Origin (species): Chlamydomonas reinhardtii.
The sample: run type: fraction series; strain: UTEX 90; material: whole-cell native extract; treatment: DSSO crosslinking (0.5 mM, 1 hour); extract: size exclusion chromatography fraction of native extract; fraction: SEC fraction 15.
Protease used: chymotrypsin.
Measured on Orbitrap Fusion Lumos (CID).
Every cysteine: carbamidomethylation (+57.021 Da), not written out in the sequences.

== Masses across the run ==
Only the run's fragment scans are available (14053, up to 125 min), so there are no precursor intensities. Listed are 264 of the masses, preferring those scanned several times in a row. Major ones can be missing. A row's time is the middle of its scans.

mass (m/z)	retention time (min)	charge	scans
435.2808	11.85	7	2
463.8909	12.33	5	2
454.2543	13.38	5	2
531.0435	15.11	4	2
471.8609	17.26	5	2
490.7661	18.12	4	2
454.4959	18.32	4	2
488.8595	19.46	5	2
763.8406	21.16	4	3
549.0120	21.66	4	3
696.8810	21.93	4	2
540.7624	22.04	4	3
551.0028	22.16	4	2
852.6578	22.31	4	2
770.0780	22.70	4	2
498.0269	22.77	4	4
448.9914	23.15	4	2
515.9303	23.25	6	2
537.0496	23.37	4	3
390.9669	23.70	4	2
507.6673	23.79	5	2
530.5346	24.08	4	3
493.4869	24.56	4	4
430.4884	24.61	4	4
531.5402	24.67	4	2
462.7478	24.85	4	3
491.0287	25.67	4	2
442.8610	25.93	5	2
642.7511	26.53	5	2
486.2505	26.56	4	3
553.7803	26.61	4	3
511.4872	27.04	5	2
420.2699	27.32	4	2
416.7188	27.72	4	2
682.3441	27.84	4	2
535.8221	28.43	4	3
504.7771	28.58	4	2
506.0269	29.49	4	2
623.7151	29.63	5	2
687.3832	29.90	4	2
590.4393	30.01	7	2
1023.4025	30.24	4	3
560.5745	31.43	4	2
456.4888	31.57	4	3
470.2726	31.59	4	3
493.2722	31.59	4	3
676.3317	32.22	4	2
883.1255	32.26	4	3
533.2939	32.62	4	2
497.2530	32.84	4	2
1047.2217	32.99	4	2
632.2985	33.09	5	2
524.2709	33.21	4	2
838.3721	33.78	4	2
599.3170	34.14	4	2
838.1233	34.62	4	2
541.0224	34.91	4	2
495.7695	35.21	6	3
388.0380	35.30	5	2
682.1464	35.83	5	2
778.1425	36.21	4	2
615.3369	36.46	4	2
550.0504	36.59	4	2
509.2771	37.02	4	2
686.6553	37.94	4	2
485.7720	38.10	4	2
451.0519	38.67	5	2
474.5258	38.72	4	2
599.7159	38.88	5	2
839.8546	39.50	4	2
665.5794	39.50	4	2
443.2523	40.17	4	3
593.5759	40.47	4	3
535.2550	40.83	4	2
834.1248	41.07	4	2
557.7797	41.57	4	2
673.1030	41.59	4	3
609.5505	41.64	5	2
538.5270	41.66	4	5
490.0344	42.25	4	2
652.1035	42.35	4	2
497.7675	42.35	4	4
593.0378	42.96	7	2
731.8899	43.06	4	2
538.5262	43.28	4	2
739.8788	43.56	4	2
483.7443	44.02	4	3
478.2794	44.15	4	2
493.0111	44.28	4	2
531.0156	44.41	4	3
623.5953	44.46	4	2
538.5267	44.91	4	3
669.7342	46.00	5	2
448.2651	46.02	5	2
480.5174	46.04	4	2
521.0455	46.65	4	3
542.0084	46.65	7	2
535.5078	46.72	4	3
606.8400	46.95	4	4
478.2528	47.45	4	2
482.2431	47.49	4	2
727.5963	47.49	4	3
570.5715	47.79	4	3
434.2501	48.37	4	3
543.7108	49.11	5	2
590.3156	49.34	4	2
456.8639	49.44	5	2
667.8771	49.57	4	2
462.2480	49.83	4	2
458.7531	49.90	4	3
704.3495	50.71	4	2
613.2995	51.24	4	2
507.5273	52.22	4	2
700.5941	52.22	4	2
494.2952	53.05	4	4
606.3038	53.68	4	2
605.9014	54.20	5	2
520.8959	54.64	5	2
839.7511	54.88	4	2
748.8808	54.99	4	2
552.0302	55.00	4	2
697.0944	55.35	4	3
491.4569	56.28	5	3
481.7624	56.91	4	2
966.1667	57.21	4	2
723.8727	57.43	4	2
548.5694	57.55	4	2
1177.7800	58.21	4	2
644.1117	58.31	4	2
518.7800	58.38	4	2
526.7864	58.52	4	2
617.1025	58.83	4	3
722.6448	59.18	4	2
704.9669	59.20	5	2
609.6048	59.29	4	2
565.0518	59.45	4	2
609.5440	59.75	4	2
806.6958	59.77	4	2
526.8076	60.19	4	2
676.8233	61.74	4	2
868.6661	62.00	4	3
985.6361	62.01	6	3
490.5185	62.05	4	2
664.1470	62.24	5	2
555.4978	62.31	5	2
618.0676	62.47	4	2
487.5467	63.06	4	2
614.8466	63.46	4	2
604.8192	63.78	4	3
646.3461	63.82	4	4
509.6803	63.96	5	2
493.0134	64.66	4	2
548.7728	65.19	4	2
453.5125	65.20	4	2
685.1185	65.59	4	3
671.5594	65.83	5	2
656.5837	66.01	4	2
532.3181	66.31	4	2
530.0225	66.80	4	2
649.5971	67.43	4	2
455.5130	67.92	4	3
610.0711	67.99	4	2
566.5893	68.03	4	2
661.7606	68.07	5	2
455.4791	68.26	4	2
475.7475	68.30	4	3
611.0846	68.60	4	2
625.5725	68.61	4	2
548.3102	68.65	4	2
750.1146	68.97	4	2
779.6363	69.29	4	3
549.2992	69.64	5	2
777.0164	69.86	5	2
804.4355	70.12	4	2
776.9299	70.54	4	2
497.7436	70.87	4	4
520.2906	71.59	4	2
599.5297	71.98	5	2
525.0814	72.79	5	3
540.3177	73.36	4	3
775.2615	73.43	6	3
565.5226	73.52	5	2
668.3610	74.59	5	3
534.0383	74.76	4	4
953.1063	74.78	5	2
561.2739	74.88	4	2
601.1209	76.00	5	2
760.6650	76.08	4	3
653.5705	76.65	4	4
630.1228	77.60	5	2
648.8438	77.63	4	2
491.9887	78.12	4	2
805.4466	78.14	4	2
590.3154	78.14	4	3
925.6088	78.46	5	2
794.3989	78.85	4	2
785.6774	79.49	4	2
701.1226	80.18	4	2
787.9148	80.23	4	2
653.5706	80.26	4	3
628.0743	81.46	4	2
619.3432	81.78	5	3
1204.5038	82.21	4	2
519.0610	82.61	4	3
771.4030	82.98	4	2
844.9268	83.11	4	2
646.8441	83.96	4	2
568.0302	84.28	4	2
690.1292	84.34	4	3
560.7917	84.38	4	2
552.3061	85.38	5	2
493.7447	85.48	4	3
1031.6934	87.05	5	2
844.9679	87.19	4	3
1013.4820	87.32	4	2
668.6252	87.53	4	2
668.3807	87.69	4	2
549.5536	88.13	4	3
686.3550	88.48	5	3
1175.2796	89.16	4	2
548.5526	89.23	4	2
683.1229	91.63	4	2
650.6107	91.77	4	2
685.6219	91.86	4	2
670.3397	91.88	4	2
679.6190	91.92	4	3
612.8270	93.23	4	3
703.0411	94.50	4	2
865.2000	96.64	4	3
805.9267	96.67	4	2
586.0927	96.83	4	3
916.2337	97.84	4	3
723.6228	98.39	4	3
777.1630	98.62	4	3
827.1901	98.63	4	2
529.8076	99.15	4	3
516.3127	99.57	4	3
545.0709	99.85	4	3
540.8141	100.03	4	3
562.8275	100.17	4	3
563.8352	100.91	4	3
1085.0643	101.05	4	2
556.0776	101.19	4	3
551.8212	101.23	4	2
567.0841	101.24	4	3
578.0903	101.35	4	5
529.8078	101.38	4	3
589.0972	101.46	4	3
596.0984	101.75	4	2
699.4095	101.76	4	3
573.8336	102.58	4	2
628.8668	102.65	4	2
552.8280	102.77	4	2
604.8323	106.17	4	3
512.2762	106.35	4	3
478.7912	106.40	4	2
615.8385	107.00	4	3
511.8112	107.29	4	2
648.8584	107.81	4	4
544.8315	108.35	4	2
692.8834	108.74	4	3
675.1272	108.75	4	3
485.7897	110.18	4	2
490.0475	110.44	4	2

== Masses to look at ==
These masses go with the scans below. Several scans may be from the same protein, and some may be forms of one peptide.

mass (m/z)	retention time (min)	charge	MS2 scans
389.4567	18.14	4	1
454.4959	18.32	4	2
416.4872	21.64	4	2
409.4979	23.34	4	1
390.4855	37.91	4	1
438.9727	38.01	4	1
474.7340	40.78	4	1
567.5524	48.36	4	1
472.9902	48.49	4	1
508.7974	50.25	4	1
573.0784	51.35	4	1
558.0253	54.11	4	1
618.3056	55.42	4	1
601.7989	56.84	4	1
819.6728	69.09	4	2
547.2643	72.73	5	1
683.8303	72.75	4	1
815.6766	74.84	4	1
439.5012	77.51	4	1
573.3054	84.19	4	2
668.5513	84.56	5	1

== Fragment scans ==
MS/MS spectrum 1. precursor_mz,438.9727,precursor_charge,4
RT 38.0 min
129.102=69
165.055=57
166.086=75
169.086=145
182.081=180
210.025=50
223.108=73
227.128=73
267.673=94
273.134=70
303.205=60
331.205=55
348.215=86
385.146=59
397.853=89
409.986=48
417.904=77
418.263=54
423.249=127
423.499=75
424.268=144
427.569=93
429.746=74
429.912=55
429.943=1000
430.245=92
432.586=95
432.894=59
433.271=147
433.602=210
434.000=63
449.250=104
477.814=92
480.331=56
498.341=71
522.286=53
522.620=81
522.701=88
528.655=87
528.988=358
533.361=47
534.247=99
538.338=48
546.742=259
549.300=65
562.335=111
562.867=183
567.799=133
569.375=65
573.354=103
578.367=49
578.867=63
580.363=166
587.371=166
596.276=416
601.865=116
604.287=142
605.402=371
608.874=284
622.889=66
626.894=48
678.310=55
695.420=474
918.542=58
What each peak is: 182.081 y1, 331.205 b6++, 397.853 y9+++, 449.250 b4, 546.742 y8++, 562.335 b5, 596.276 y9++
Proposed sequence: THIPIVCEDHKIQY
Confidence in the match: 0.70
Next best: anything else (prob. 0.30)

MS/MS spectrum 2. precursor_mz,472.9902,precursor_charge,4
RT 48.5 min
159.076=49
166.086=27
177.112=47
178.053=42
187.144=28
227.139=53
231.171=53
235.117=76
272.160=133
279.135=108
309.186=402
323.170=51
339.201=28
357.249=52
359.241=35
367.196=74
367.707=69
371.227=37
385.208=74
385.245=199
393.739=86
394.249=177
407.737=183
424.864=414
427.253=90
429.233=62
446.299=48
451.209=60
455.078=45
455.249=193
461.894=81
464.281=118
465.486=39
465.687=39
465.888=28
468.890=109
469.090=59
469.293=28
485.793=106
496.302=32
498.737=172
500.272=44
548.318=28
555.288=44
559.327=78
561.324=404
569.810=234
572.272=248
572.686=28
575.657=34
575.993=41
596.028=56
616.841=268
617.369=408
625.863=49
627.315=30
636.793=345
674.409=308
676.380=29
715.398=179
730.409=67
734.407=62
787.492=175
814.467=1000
What each peak is: 279.135 y2, 309.186 y5++, 424.864 b11+++, 498.737 b9++, 572.272 b10++, 617.369 y5, 636.793 b11++
Proposed sequence: M[Oxidation]HRQLGAADFEPLKPY
Confidence in the match: 0.90
Next best: none close

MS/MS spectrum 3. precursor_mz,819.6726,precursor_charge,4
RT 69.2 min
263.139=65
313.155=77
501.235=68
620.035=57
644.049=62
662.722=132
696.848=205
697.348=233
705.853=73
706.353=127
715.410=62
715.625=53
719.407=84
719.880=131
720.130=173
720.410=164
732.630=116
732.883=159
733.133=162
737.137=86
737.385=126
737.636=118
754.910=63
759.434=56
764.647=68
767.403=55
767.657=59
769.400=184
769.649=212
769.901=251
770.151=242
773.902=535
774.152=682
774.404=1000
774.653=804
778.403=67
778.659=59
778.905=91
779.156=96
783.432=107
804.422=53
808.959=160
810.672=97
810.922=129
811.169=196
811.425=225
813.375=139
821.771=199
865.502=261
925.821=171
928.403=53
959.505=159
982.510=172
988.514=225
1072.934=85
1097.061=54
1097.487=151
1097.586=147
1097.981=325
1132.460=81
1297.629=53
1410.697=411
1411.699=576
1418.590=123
What each peak is: 313.155 y2, 501.235 y4, 620.035 b19+++, 662.722 b21+++, 715.410 b23+++, 783.432 b25+++, 808.959 b17++, 813.375 y7, 821.771 b26+++, 865.502 b18++, 925.821 b29+++, 928.403 y8, 959.505 b30+++, 988.514 b31+++, 1132.460 y10, 1418.590 y14
Proposed sequence: KVGAPARVGAVAPEDVVIKAGGTGM[Oxidation]DPSQTSFF
Confidence in the match: 0.90
Next best: none close

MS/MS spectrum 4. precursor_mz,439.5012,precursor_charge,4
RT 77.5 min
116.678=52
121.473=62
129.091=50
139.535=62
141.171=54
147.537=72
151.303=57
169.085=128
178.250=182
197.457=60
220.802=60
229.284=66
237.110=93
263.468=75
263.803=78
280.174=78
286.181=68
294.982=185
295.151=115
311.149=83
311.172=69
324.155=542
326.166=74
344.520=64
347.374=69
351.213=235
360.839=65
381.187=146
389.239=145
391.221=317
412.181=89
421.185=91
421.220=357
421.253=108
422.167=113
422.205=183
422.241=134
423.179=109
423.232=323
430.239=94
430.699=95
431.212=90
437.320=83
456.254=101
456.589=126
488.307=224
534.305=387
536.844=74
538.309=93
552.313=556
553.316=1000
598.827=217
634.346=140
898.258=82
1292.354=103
What each peak is: 280.174 y5++, 311.172 int(VPGG), 389.239 y3, 423.232 b12+++, 430.239 y11+++, 456.254 b13+++, 456.589 b13+++ 13C, 488.307 y4, 534.305 b10++, 598.827 b11++, 634.346 b12++
Proposed sequence: RVPGGMKVIEEAVEKL
Confidence in the match: 0.90
Next best: none close

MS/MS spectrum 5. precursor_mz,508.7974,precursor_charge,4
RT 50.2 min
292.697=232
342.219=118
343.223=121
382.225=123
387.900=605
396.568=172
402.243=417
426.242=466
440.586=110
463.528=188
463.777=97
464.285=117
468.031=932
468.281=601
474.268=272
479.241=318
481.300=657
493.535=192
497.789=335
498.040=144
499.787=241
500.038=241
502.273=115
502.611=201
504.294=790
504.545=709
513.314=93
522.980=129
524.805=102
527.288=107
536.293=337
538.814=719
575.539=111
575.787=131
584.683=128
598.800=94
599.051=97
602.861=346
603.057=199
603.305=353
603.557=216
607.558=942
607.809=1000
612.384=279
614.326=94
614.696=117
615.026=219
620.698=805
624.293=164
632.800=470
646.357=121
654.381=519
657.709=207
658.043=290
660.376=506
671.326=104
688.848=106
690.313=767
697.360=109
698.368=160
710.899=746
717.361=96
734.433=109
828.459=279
What each peak is: 402.243 y9+++, 440.586 y10+++, 474.268 y11+++, 481.300 y7++, 504.294 p-H2O++++, 504.545 p-NH3++++, 513.314 b5, 527.288 b10-H2O++, 536.293 b10++, 538.814 y8++, 602.861 y9++, 612.384 b6, 620.698 y15+++, 654.381 y16+++, 660.376 y10++, 710.899 y11++, 828.459 b8
Proposed sequence: ATARLVTDKDLQLIRRY
Confidence in the match: 0.99
Next best: none close

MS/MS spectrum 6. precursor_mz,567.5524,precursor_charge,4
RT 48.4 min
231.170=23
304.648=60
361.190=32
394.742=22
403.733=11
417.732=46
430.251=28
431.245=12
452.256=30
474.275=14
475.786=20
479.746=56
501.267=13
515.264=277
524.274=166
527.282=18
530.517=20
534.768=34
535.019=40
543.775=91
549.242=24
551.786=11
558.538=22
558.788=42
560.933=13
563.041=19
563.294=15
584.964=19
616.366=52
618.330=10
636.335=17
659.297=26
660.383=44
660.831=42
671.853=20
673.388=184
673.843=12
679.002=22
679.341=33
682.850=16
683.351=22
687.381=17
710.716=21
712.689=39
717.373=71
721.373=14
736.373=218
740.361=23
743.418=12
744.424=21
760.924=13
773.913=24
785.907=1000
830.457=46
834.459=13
What each peak is: 304.648 b5++, 361.190 b6++, 394.742 y6++, 417.732 b7++, 452.256 y7++, 474.275 b8++, 563.294 p-NH3++++, 618.330 b11++, 660.383 y5, 660.831 y11++, 673.843 b12-H2O++, 682.850 b12++, 683.351 b12++ 13C, 710.716 y18+++, 717.373 y12++, 721.373 b6, 740.361 b13++, 773.913 y13++, 830.457 y14++, 834.459 b7
Proposed sequence: HARQDLIISNSEDKSIRVW
Confidence in the match: 0.99
Next best: none close

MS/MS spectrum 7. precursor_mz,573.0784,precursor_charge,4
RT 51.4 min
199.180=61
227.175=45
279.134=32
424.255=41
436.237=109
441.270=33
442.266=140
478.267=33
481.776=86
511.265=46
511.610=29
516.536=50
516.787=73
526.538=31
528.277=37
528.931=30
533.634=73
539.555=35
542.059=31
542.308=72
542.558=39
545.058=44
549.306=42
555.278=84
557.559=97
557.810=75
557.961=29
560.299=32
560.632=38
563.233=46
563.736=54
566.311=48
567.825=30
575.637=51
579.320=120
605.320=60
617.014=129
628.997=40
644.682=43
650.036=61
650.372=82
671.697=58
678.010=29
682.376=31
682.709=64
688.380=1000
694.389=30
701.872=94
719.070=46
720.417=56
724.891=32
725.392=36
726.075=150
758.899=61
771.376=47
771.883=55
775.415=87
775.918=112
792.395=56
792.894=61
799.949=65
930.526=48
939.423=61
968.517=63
What each peak is: 199.180 a2, 227.175 b2, 441.270 b4, 442.266 y4-H2O, 516.536 y19++++, 516.787 y19++++ 13C, 533.634 y15+++, 579.320 y16+++, 617.014 y17+++, 650.036 y18+++, 650.372 y18+++ 13C, 688.380 y19+++, 726.075 y20+++, 799.949 y15++
Proposed sequence: IIDVLHPGRANVSKSELAEKL
Confidence in the match: 0.90
Next best: none close

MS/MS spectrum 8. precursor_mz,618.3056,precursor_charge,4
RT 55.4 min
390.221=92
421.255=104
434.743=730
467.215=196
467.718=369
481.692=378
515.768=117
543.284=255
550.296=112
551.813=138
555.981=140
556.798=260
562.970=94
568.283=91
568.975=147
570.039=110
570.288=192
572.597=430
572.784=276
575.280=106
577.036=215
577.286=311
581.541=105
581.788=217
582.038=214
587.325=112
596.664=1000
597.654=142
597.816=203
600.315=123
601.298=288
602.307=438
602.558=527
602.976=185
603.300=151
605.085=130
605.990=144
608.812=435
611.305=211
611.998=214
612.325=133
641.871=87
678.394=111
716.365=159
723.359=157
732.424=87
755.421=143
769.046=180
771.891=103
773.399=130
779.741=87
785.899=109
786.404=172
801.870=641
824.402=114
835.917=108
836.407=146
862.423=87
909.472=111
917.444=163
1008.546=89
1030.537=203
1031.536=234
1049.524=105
What each peak is: 434.743 y8++, 602.307 p-CH4SO++++, 602.558 p-CH4SO++++ 13C, 611.305 b10++, 723.359 b19+++, 769.046 b20+++, 801.870 b13++
Proposed sequence: RM[Oxidation]GTLIDRFDEHDGPVRGVHF
Confidence in the match: 0.60
Next best: anything else (prob. 0.40)

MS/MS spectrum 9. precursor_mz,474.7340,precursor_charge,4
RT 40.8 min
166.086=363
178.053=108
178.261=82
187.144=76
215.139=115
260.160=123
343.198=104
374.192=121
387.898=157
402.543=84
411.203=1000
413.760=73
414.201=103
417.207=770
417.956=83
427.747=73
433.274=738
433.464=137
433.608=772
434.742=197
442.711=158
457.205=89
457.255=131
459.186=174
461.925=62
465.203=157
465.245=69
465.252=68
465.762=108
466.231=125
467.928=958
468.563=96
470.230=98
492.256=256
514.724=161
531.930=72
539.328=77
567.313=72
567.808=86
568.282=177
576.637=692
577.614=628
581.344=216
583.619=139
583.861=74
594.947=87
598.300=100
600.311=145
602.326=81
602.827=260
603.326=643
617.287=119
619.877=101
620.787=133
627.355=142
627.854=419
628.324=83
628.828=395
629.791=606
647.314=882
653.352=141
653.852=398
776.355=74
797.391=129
What each peak is: 166.086 y1, 374.192 y10+++, 417.207 y11+++, 434.742 y8++, 470.230 p-H2O++++, 492.256 y9++, 514.724 b8++, 531.930 b14+++, 577.614 b15+++, 594.947 y15+++, 647.314 b5, 776.355 b6, 797.391 b14++
Proposed sequence: IDRFDEHDGPVRGVHF
Confidence in the match: 0.90
Next best: none close

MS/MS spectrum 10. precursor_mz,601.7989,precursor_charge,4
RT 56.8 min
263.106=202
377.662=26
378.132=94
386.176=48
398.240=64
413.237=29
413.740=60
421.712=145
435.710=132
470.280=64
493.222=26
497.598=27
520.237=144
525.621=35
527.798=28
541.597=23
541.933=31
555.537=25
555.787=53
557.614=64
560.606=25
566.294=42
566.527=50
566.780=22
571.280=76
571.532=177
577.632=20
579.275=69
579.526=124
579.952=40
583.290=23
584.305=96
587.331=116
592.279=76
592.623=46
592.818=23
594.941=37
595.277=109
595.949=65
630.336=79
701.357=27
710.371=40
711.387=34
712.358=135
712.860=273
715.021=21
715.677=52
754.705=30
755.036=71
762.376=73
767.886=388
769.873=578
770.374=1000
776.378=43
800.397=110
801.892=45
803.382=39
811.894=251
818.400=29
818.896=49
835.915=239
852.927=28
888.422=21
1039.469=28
What each peak is: 377.662 b7-NH3++, 386.176 b7++, 435.710 b8++, 493.222 b9++, 577.632 y15+++, 592.279 b16+++, 630.336 y5, 701.357 y18+++, 710.371 y12++, 754.705 y19+++, 755.036 y19+++ 13C, 767.886 y13++
Proposed sequence: AACEKNPVDAVKVNYDPRNPF
Confidence in the match: 0.90
Next best: none close

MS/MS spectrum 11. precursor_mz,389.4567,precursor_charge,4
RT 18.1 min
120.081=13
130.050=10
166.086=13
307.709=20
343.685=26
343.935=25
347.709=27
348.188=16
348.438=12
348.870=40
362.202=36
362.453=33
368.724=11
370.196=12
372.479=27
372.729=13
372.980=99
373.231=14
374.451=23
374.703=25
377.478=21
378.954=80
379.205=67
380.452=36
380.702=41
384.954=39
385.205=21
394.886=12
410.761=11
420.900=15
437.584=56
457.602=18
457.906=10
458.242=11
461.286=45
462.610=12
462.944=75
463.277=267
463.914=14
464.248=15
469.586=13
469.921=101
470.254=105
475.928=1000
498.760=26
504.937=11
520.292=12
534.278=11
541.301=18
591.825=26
What each peak is: 120.081 imm F, 130.050 b1, 166.086 y1, 384.954 p-H2O++++, 385.205 p-NH3++++, 394.886 y9+++, 410.761 y6++, 437.584 y10+++, 461.286 y7++, 463.914 b11+++, 464.248 b11+++ 13C, 475.928 y11+++, 541.301 y8++, 591.825 y9++
Proposed sequence: [Acetyl]-SDKTCTIRTRKF
Confidence in the match: 0.98
Next best: none close

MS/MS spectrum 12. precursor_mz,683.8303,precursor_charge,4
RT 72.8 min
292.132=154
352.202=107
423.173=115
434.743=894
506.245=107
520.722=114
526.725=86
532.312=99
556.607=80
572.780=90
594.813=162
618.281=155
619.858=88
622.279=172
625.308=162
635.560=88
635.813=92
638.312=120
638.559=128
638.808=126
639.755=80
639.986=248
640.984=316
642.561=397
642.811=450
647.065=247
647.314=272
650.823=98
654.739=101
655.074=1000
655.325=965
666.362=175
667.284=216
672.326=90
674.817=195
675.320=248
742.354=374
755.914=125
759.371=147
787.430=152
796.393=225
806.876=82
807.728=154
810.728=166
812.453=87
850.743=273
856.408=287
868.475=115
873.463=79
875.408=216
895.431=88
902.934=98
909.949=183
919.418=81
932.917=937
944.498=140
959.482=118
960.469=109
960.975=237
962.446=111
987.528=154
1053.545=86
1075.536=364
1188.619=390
Compared with scan 9, the neutral mass is about 836.39 Da heavier. The peaks in common include that scan's y8++. Shifted by that mass, divided by the ion's charge: that scan's b8++ to 932.917 (b15++ here), b14+++ to 810.728 (b21+++ here), b15+++ to 856.408 (b22+++ here).
What each peak is: 434.743 y8++, 556.607 y14+++, 622.279 b15+++, 625.308 y11++, 655.074 y22++++, 655.325 y22++++ 13C, 742.354 b12++, 806.876 b13++, 810.728 b21+++, 856.408 b22+++, 868.475 y8, 875.408 b14++, 932.917 b15++, 1075.536 y19-NH3++
Proposed sequence: DYRMGTLIDRFDEHDGPVRGVHF
Confidence in the match: 0.90
Next best: none close

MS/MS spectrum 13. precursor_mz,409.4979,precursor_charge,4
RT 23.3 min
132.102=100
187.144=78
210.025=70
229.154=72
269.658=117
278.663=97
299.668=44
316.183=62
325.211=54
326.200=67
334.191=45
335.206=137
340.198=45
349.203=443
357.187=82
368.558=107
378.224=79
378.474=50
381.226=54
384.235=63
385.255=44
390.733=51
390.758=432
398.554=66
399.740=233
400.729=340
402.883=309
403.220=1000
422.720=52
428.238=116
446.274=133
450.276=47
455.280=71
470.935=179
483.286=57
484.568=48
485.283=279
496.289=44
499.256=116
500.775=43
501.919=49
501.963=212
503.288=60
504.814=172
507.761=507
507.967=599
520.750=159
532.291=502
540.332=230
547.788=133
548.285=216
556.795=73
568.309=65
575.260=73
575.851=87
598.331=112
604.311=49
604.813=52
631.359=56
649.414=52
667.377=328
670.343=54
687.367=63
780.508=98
What each peak is: 132.102 y1, 269.658 b5-H2O++, 278.663 b5++, 357.187 b3, 384.235 y11+++, 390.758 y7++, 428.238 b8++, 446.274 y8-H2O++, 455.280 y8++, 485.283 b4, 501.963 b14+++, 504.814 y9++, 540.332 y10++, 575.851 y11++, 649.414 int(PPRLGK), 780.508 y7
Proposed sequence: RAEKAAVEPPRLGKL
Confidence in the match: 0.99
Next best: none close

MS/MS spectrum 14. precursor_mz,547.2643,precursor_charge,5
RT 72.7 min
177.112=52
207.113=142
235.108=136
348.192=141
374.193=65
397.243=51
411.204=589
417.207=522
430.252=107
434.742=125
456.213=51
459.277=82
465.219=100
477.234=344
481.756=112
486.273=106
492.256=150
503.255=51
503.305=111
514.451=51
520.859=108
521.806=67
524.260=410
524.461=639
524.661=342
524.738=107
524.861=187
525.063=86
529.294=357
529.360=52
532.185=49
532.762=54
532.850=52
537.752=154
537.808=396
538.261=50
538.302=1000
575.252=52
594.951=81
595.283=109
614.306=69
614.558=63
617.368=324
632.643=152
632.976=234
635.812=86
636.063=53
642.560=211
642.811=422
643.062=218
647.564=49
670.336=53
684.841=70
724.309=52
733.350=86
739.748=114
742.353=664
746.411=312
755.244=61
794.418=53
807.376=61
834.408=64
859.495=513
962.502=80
Compared with scan 9, this peptide measures about 836.38 Da heavier. The peaks in common include that scan's y8++, y9++, y10+++, y11+++ and y15+++.
What each peak is: 374.193 y10+++, 417.207 y11+++, 434.742 y8++, 492.256 y9++, 524.260 y22^5, 524.461 y22^5 13C, 524.661 y22^5 13C2, 524.738 b9-NH3++, 524.861 y22^5 13C3, 594.951 y15+++, 595.283 y15+++ 13C, 632.643 y16+++, 632.976 y16+++ 13C, 670.336 y17+++, 684.841 b11++, 724.309 b6, 733.350 b12-H2O++, 742.353 b12++, 834.408 y14++
Proposed sequence: DYRMGTLIDRFDEHDGPVRGVHF
Confidence in the match: 0.90
Next best: none close

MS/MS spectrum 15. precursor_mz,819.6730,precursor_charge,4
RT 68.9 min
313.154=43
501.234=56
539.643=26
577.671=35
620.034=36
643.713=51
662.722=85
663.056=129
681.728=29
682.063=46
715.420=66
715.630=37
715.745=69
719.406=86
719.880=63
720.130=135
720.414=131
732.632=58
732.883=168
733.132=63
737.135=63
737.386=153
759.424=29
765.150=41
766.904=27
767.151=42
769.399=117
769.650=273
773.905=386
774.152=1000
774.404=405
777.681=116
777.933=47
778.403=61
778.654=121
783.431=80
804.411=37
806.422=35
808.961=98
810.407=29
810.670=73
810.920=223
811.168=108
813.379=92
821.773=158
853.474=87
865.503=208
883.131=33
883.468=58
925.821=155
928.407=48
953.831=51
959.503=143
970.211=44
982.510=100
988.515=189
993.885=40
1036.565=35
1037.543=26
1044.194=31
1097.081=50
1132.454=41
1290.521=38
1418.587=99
The same precursor as scan 3 and at about the same time. Recurring here: scan 3's b30+++, b31+++, y2, y4, y7, y8, y10 and y14.
What each peak is: 313.154 y2, 501.234 y4, 539.643 b17+++, 620.034 b19+++, 643.713 b20+++, 662.722 b21+++, 663.056 b21+++ 13C, 681.728 b22+++, 682.063 b22+++ 13C, 759.424 b16++, 783.431 b25+++, 808.961 b17++, 813.379 y7, 821.773 b26+++, 865.503 b18++, 883.131 b28+++, 883.468 b28+++ 13C, 925.821 b29+++, 928.407 y8, 959.503 b30+++, 988.515 b31+++, 1037.543 b32+++, 1132.454 y10, 1290.521 y12, 1418.587 y14
Proposed sequence: KVGAPARVGAVAPEDVVIKAGGTGM[Oxidation]DPSQTSFF
Confidence in the match: 0.90
Next best: none close

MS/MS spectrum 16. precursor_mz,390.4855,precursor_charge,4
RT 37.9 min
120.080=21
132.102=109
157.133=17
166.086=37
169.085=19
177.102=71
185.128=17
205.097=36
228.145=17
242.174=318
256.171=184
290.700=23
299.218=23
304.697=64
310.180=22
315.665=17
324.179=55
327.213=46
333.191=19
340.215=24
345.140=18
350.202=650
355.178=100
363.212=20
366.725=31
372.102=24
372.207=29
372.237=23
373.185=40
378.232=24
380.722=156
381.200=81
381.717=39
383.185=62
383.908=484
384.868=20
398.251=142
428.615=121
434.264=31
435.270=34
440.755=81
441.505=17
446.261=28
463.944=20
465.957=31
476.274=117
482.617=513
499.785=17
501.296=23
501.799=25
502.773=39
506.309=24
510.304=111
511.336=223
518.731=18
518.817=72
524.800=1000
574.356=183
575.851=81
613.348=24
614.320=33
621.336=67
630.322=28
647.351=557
What each peak is: 120.080 imm F, 157.133 int(IA-CO), 185.128 int(IA), 256.171 b5++, 299.218 a3, 304.697 b6++, 327.213 b3, 340.215 b7++, 350.202 y9+++, 398.251 int(GRIA), 440.755 y7++, 476.274 y8++, 482.617 y13+++, 511.336 b5, 524.800 y9++
Proposed sequence: IGRIAPAVRPAFKY
Confidence in the match: 0.90
Next best: none close

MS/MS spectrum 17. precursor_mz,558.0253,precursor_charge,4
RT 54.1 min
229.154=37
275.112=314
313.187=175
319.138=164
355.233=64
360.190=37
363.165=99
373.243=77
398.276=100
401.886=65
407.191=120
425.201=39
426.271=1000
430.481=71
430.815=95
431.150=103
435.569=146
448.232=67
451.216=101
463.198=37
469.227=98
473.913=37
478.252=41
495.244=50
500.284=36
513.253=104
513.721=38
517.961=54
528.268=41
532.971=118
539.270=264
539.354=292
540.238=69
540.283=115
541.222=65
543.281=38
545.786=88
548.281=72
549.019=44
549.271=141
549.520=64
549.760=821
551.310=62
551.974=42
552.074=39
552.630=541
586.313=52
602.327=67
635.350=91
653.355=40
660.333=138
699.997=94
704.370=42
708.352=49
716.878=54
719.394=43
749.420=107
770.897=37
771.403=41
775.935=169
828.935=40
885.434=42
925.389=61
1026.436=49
What each peak is: 401.886 b11+++, 435.569 b12+++, 463.198 y7++, 473.913 b13+++, 513.721 y8++, 545.786 b10++, 602.327 b11++, 699.997 b18+++, 925.389 y7, 1026.436 y8
Proposed sequence: KIHLGDTPNNLTDDDYREL
Confidence in the match: 0.90
Next best: none close

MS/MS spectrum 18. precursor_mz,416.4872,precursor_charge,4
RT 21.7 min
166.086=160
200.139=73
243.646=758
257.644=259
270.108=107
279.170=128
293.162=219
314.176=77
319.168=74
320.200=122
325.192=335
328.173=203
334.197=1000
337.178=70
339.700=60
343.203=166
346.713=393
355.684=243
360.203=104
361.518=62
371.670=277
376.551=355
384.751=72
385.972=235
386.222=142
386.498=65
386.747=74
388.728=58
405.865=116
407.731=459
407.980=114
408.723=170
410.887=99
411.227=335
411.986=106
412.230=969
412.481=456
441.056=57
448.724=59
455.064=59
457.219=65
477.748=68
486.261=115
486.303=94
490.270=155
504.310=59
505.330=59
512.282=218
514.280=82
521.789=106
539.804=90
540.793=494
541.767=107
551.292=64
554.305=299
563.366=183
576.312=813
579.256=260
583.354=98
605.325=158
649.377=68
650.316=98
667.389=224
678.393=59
What each peak is: 166.086 y1, 200.139 b2, 279.170 y2, 346.713 y5++, 360.203 y9+++, 411.986 p-H2O++++, 412.230 p-NH3++++, 412.481 p-NH3++++ 13C, 477.748 b10-NH3++, 486.261 b10++, 490.270 y8++, 512.282 y14+++, 539.804 y9++
Proposed sequence: KAAADKVTGETRRIF
Confidence in the match: 0.99
Next best: none close

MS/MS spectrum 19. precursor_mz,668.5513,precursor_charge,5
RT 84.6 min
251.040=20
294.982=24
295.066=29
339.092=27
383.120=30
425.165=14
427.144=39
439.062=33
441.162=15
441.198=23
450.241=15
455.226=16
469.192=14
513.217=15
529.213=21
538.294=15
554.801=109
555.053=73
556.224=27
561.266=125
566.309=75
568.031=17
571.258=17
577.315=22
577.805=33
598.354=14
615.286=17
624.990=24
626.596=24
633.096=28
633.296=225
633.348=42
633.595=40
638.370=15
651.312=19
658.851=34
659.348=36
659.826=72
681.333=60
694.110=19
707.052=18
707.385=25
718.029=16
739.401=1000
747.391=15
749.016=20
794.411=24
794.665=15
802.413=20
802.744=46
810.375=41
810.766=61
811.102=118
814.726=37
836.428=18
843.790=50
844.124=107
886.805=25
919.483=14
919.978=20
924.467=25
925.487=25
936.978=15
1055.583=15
What each peak is: 455.226 y7++, 561.266 y9++, 566.309 y4, 681.333 y5, 707.052 b18+++, 707.385 b18+++ 13C, 810.375 y6, 810.766 b21+++, 811.102 b21+++ 13C, 843.790 b22+++, 844.124 b22+++ 13C, 886.805 b23+++
Proposed sequence: NQHVIIETNRATERLFPVVPDVEDPRFF
Confidence in the match: 0.60
Next best: anything else (prob. 0.40)

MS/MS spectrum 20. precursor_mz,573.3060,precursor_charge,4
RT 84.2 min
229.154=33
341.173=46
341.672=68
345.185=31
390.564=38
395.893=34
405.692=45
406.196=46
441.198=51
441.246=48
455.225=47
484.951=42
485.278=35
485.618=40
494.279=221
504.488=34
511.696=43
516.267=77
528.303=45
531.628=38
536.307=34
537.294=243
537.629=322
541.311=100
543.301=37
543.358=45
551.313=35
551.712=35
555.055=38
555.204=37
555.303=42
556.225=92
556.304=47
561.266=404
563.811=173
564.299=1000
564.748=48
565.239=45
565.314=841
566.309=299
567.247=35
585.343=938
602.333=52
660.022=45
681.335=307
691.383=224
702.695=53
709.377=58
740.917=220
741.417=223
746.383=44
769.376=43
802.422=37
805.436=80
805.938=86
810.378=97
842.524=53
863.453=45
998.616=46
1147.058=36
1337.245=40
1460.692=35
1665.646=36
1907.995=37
What each peak is: 341.173 y5++, 390.564 b10+++, 405.692 y6++, 406.196 y6++ 13C, 441.198 int(PDVE), 455.225 y7++, 494.279 b13+++, 537.294 b14+++, 537.629 b14+++ 13C, 556.225 int(PDVED), 561.266 y9++, 566.309 y4, 585.343 b10++, 660.022 b17+++, 681.335 y5, 691.383 b12++, 740.917 b13++, 741.417 b13++ 13C, 805.436 b14++, 805.938 b14++ 13C, 810.378 y6
Proposed sequence: RATERLFPVVPDVEDPRFF
Confidence in the match: 0.90
Next best: none close

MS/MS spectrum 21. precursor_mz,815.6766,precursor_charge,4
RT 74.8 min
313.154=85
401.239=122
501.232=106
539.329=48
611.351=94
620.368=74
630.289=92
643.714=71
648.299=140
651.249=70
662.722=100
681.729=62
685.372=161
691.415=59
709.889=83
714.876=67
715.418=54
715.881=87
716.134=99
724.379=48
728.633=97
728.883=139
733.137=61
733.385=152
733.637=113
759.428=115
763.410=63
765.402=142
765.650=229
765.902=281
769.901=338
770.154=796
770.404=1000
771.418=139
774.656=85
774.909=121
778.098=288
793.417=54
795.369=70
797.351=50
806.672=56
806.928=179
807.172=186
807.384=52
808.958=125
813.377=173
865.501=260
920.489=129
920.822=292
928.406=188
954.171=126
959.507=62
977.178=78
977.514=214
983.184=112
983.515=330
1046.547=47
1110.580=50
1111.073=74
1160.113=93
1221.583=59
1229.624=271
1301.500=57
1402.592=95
Against scan 3, this peptide measures about 15.98 Da lighter. Recurring here: that scan's b17++, b18++, b21+++, b23+++, y2, y4, y7 and y8. Shifted by that mass, divided by the ion's charge: scan 3's b25+++ to 778.098, b29+++ to 920.489, b30+++ to 954.171, b31+++ to 983.184, y14 to 1402.592.
What each peak is: 313.154 y2, 501.232 y4, 539.329 b12++, 643.714 b20+++, 648.299 int(PSQTSF), 662.722 b21+++, 681.729 b22+++, 709.889 b15++, 715.418 b23+++, 759.428 b16++, 778.098 b25+++, 795.369 y7-H2O, 808.958 b17++, 813.377 y7, 865.501 b18++, 920.489 b29+++, 920.822 b29+++ 13C, 928.406 y8, 954.171 b30+++, 983.184 b31+++, 983.515 b31+++ 13C, 1402.592 y14
Proposed sequence: KVGAPARVGAVAPEDVVIKAGGTGMDPSQTSFF
Confidence in the match: 0.90
Next best: none close

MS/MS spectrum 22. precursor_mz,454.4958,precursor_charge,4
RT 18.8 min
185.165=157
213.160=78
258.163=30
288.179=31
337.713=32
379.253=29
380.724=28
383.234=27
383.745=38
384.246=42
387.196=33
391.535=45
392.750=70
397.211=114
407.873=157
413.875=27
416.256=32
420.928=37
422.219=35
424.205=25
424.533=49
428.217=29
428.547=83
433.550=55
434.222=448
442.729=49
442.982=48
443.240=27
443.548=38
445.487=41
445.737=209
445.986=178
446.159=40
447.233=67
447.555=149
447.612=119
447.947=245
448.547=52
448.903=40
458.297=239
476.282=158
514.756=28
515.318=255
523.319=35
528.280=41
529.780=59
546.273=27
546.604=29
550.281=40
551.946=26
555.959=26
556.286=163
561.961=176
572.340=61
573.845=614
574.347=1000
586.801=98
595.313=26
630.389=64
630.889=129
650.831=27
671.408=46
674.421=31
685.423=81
What each peak is: 258.163 y5++, 384.246 int(RRA), 391.535 b12+++, 434.222 b13+++, 443.240 y9++, 458.297 y4, 515.318 y5, 528.280 b16+++, 529.780 b11++, 561.961 b17+++, 586.801 b12++, 650.831 b13++
Proposed sequence: MSIRRAGSAGANQGPKTL
Confidence in the match: 0.90
Next best: none close

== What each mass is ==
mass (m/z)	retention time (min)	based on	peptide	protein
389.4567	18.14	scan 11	[Acetyl]-SDKTCTIRTRKF	40S ribosomal protein S24 (A8I0I1)
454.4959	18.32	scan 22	MSIRRAGSAGANQGPKTL	Coatomer subunit alpha (A0A2K3CZA0)
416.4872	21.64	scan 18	KAAADKVTGETRRIF	CRD1
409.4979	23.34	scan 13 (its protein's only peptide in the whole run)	RAEKAAVEPPRLGKL	Ribosome biogenesis protein NOP53 (A0A2K3DL40) (rests on one peptide)
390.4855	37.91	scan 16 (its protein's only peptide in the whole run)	IGRIAPAVRPAFKY	Uncharacterized protein (A0A2K3E3X9) (rests on one peptide)
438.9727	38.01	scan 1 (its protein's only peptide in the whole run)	THIPIVCEDHKIQY (uncertain)	H/ACA ribonucleoprotein complex subunit 2 (A8JB67), if the peptide is right (rests on one peptide)
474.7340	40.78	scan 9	IDRFDEHDGPVRGVHF	Coatomer subunit alpha (A0A2K3CZA0)
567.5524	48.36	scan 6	HARQDLIISNSEDKSIRVW	Coatomer subunit alpha (A0A2K3CZA0)
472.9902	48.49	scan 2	M[Oxidation]HRQLGAADFEPLKPY	Coatomer subunit alpha (A0A2K3CZA0)
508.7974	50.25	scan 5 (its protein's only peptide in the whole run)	ATARLVTDKDLQLIRRY	V-type proton ATPase subunit H (A8HQ97) (rests on one peptide)
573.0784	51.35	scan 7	IIDVLHPGRANVSKSELAEKL	40S ribosomal protein S24 (A8I0I1)
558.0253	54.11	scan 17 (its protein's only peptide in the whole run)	KIHLGDTPNNLTDDDYREL	Uncharacterized protein (A8IAJ1) (rests on one peptide)
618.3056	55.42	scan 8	RM[Oxidation]GTLIDRFDEHDGPVRGVHF (uncertain)	Coatomer subunit alpha (A0A2K3CZA0), if the peptide is right
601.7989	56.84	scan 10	AACEKNPVDAVKVNYDPRNPF	Coatomer subunit alpha (A0A2K3CZA0)
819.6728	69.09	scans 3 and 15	KVGAPARVGAVAPEDVVIKAGGTGM[Oxidation]DPSQTSFF	60S acidic ribosomal protein P0 (A8J5Z0)
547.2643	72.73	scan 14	DYRMGTLIDRFDEHDGPVRGVHF	Coatomer subunit alpha (A0A2K3CZA0)
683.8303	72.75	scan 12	DYRMGTLIDRFDEHDGPVRGVHF	Coatomer subunit alpha (A0A2K3CZA0)
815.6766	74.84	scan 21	KVGAPARVGAVAPEDVVIKAGGTGMDPSQTSFF	60S acidic ribosomal protein P0 (A8J5Z0)
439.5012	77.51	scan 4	RVPGGMKVIEEAVEKL	GLN2
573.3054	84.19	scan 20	RATERLFPVVPDVEDPRFF	CRD1
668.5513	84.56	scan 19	NQHVIIETNRATERLFPVVPDVEDPRFF (uncertain)	CRD1, if the peptide is right

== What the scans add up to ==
- Scans 2, 6, 9, 10, 12, 14 and 22: 6 peptides of Coatomer subunit alpha (CHLRE_13g565850v5, A0A2K3CZA0). These scans cover residues 37-59, 258-276, 355-372, 964-979 and 1166-1186 of its 1245 residues. Scan 8 may belong here too.
- Scans 7 and 11: 2 peptides of 40S ribosomal protein S24 (CHLRE_10g456200v5, A8I0I1). These scans cover residues 2-13 and 25-45 of its 131 residues.
- Scans 18 and 20: 2 peptides of Magnesium-protoporphyrin IX monomethyl ester [oxidative] cyclase 1, chloroplastic (CRD1, Q9LD46). These scans cover residues 116-130 and 323-341 of its 407 residues. Scan 19 may belong here too.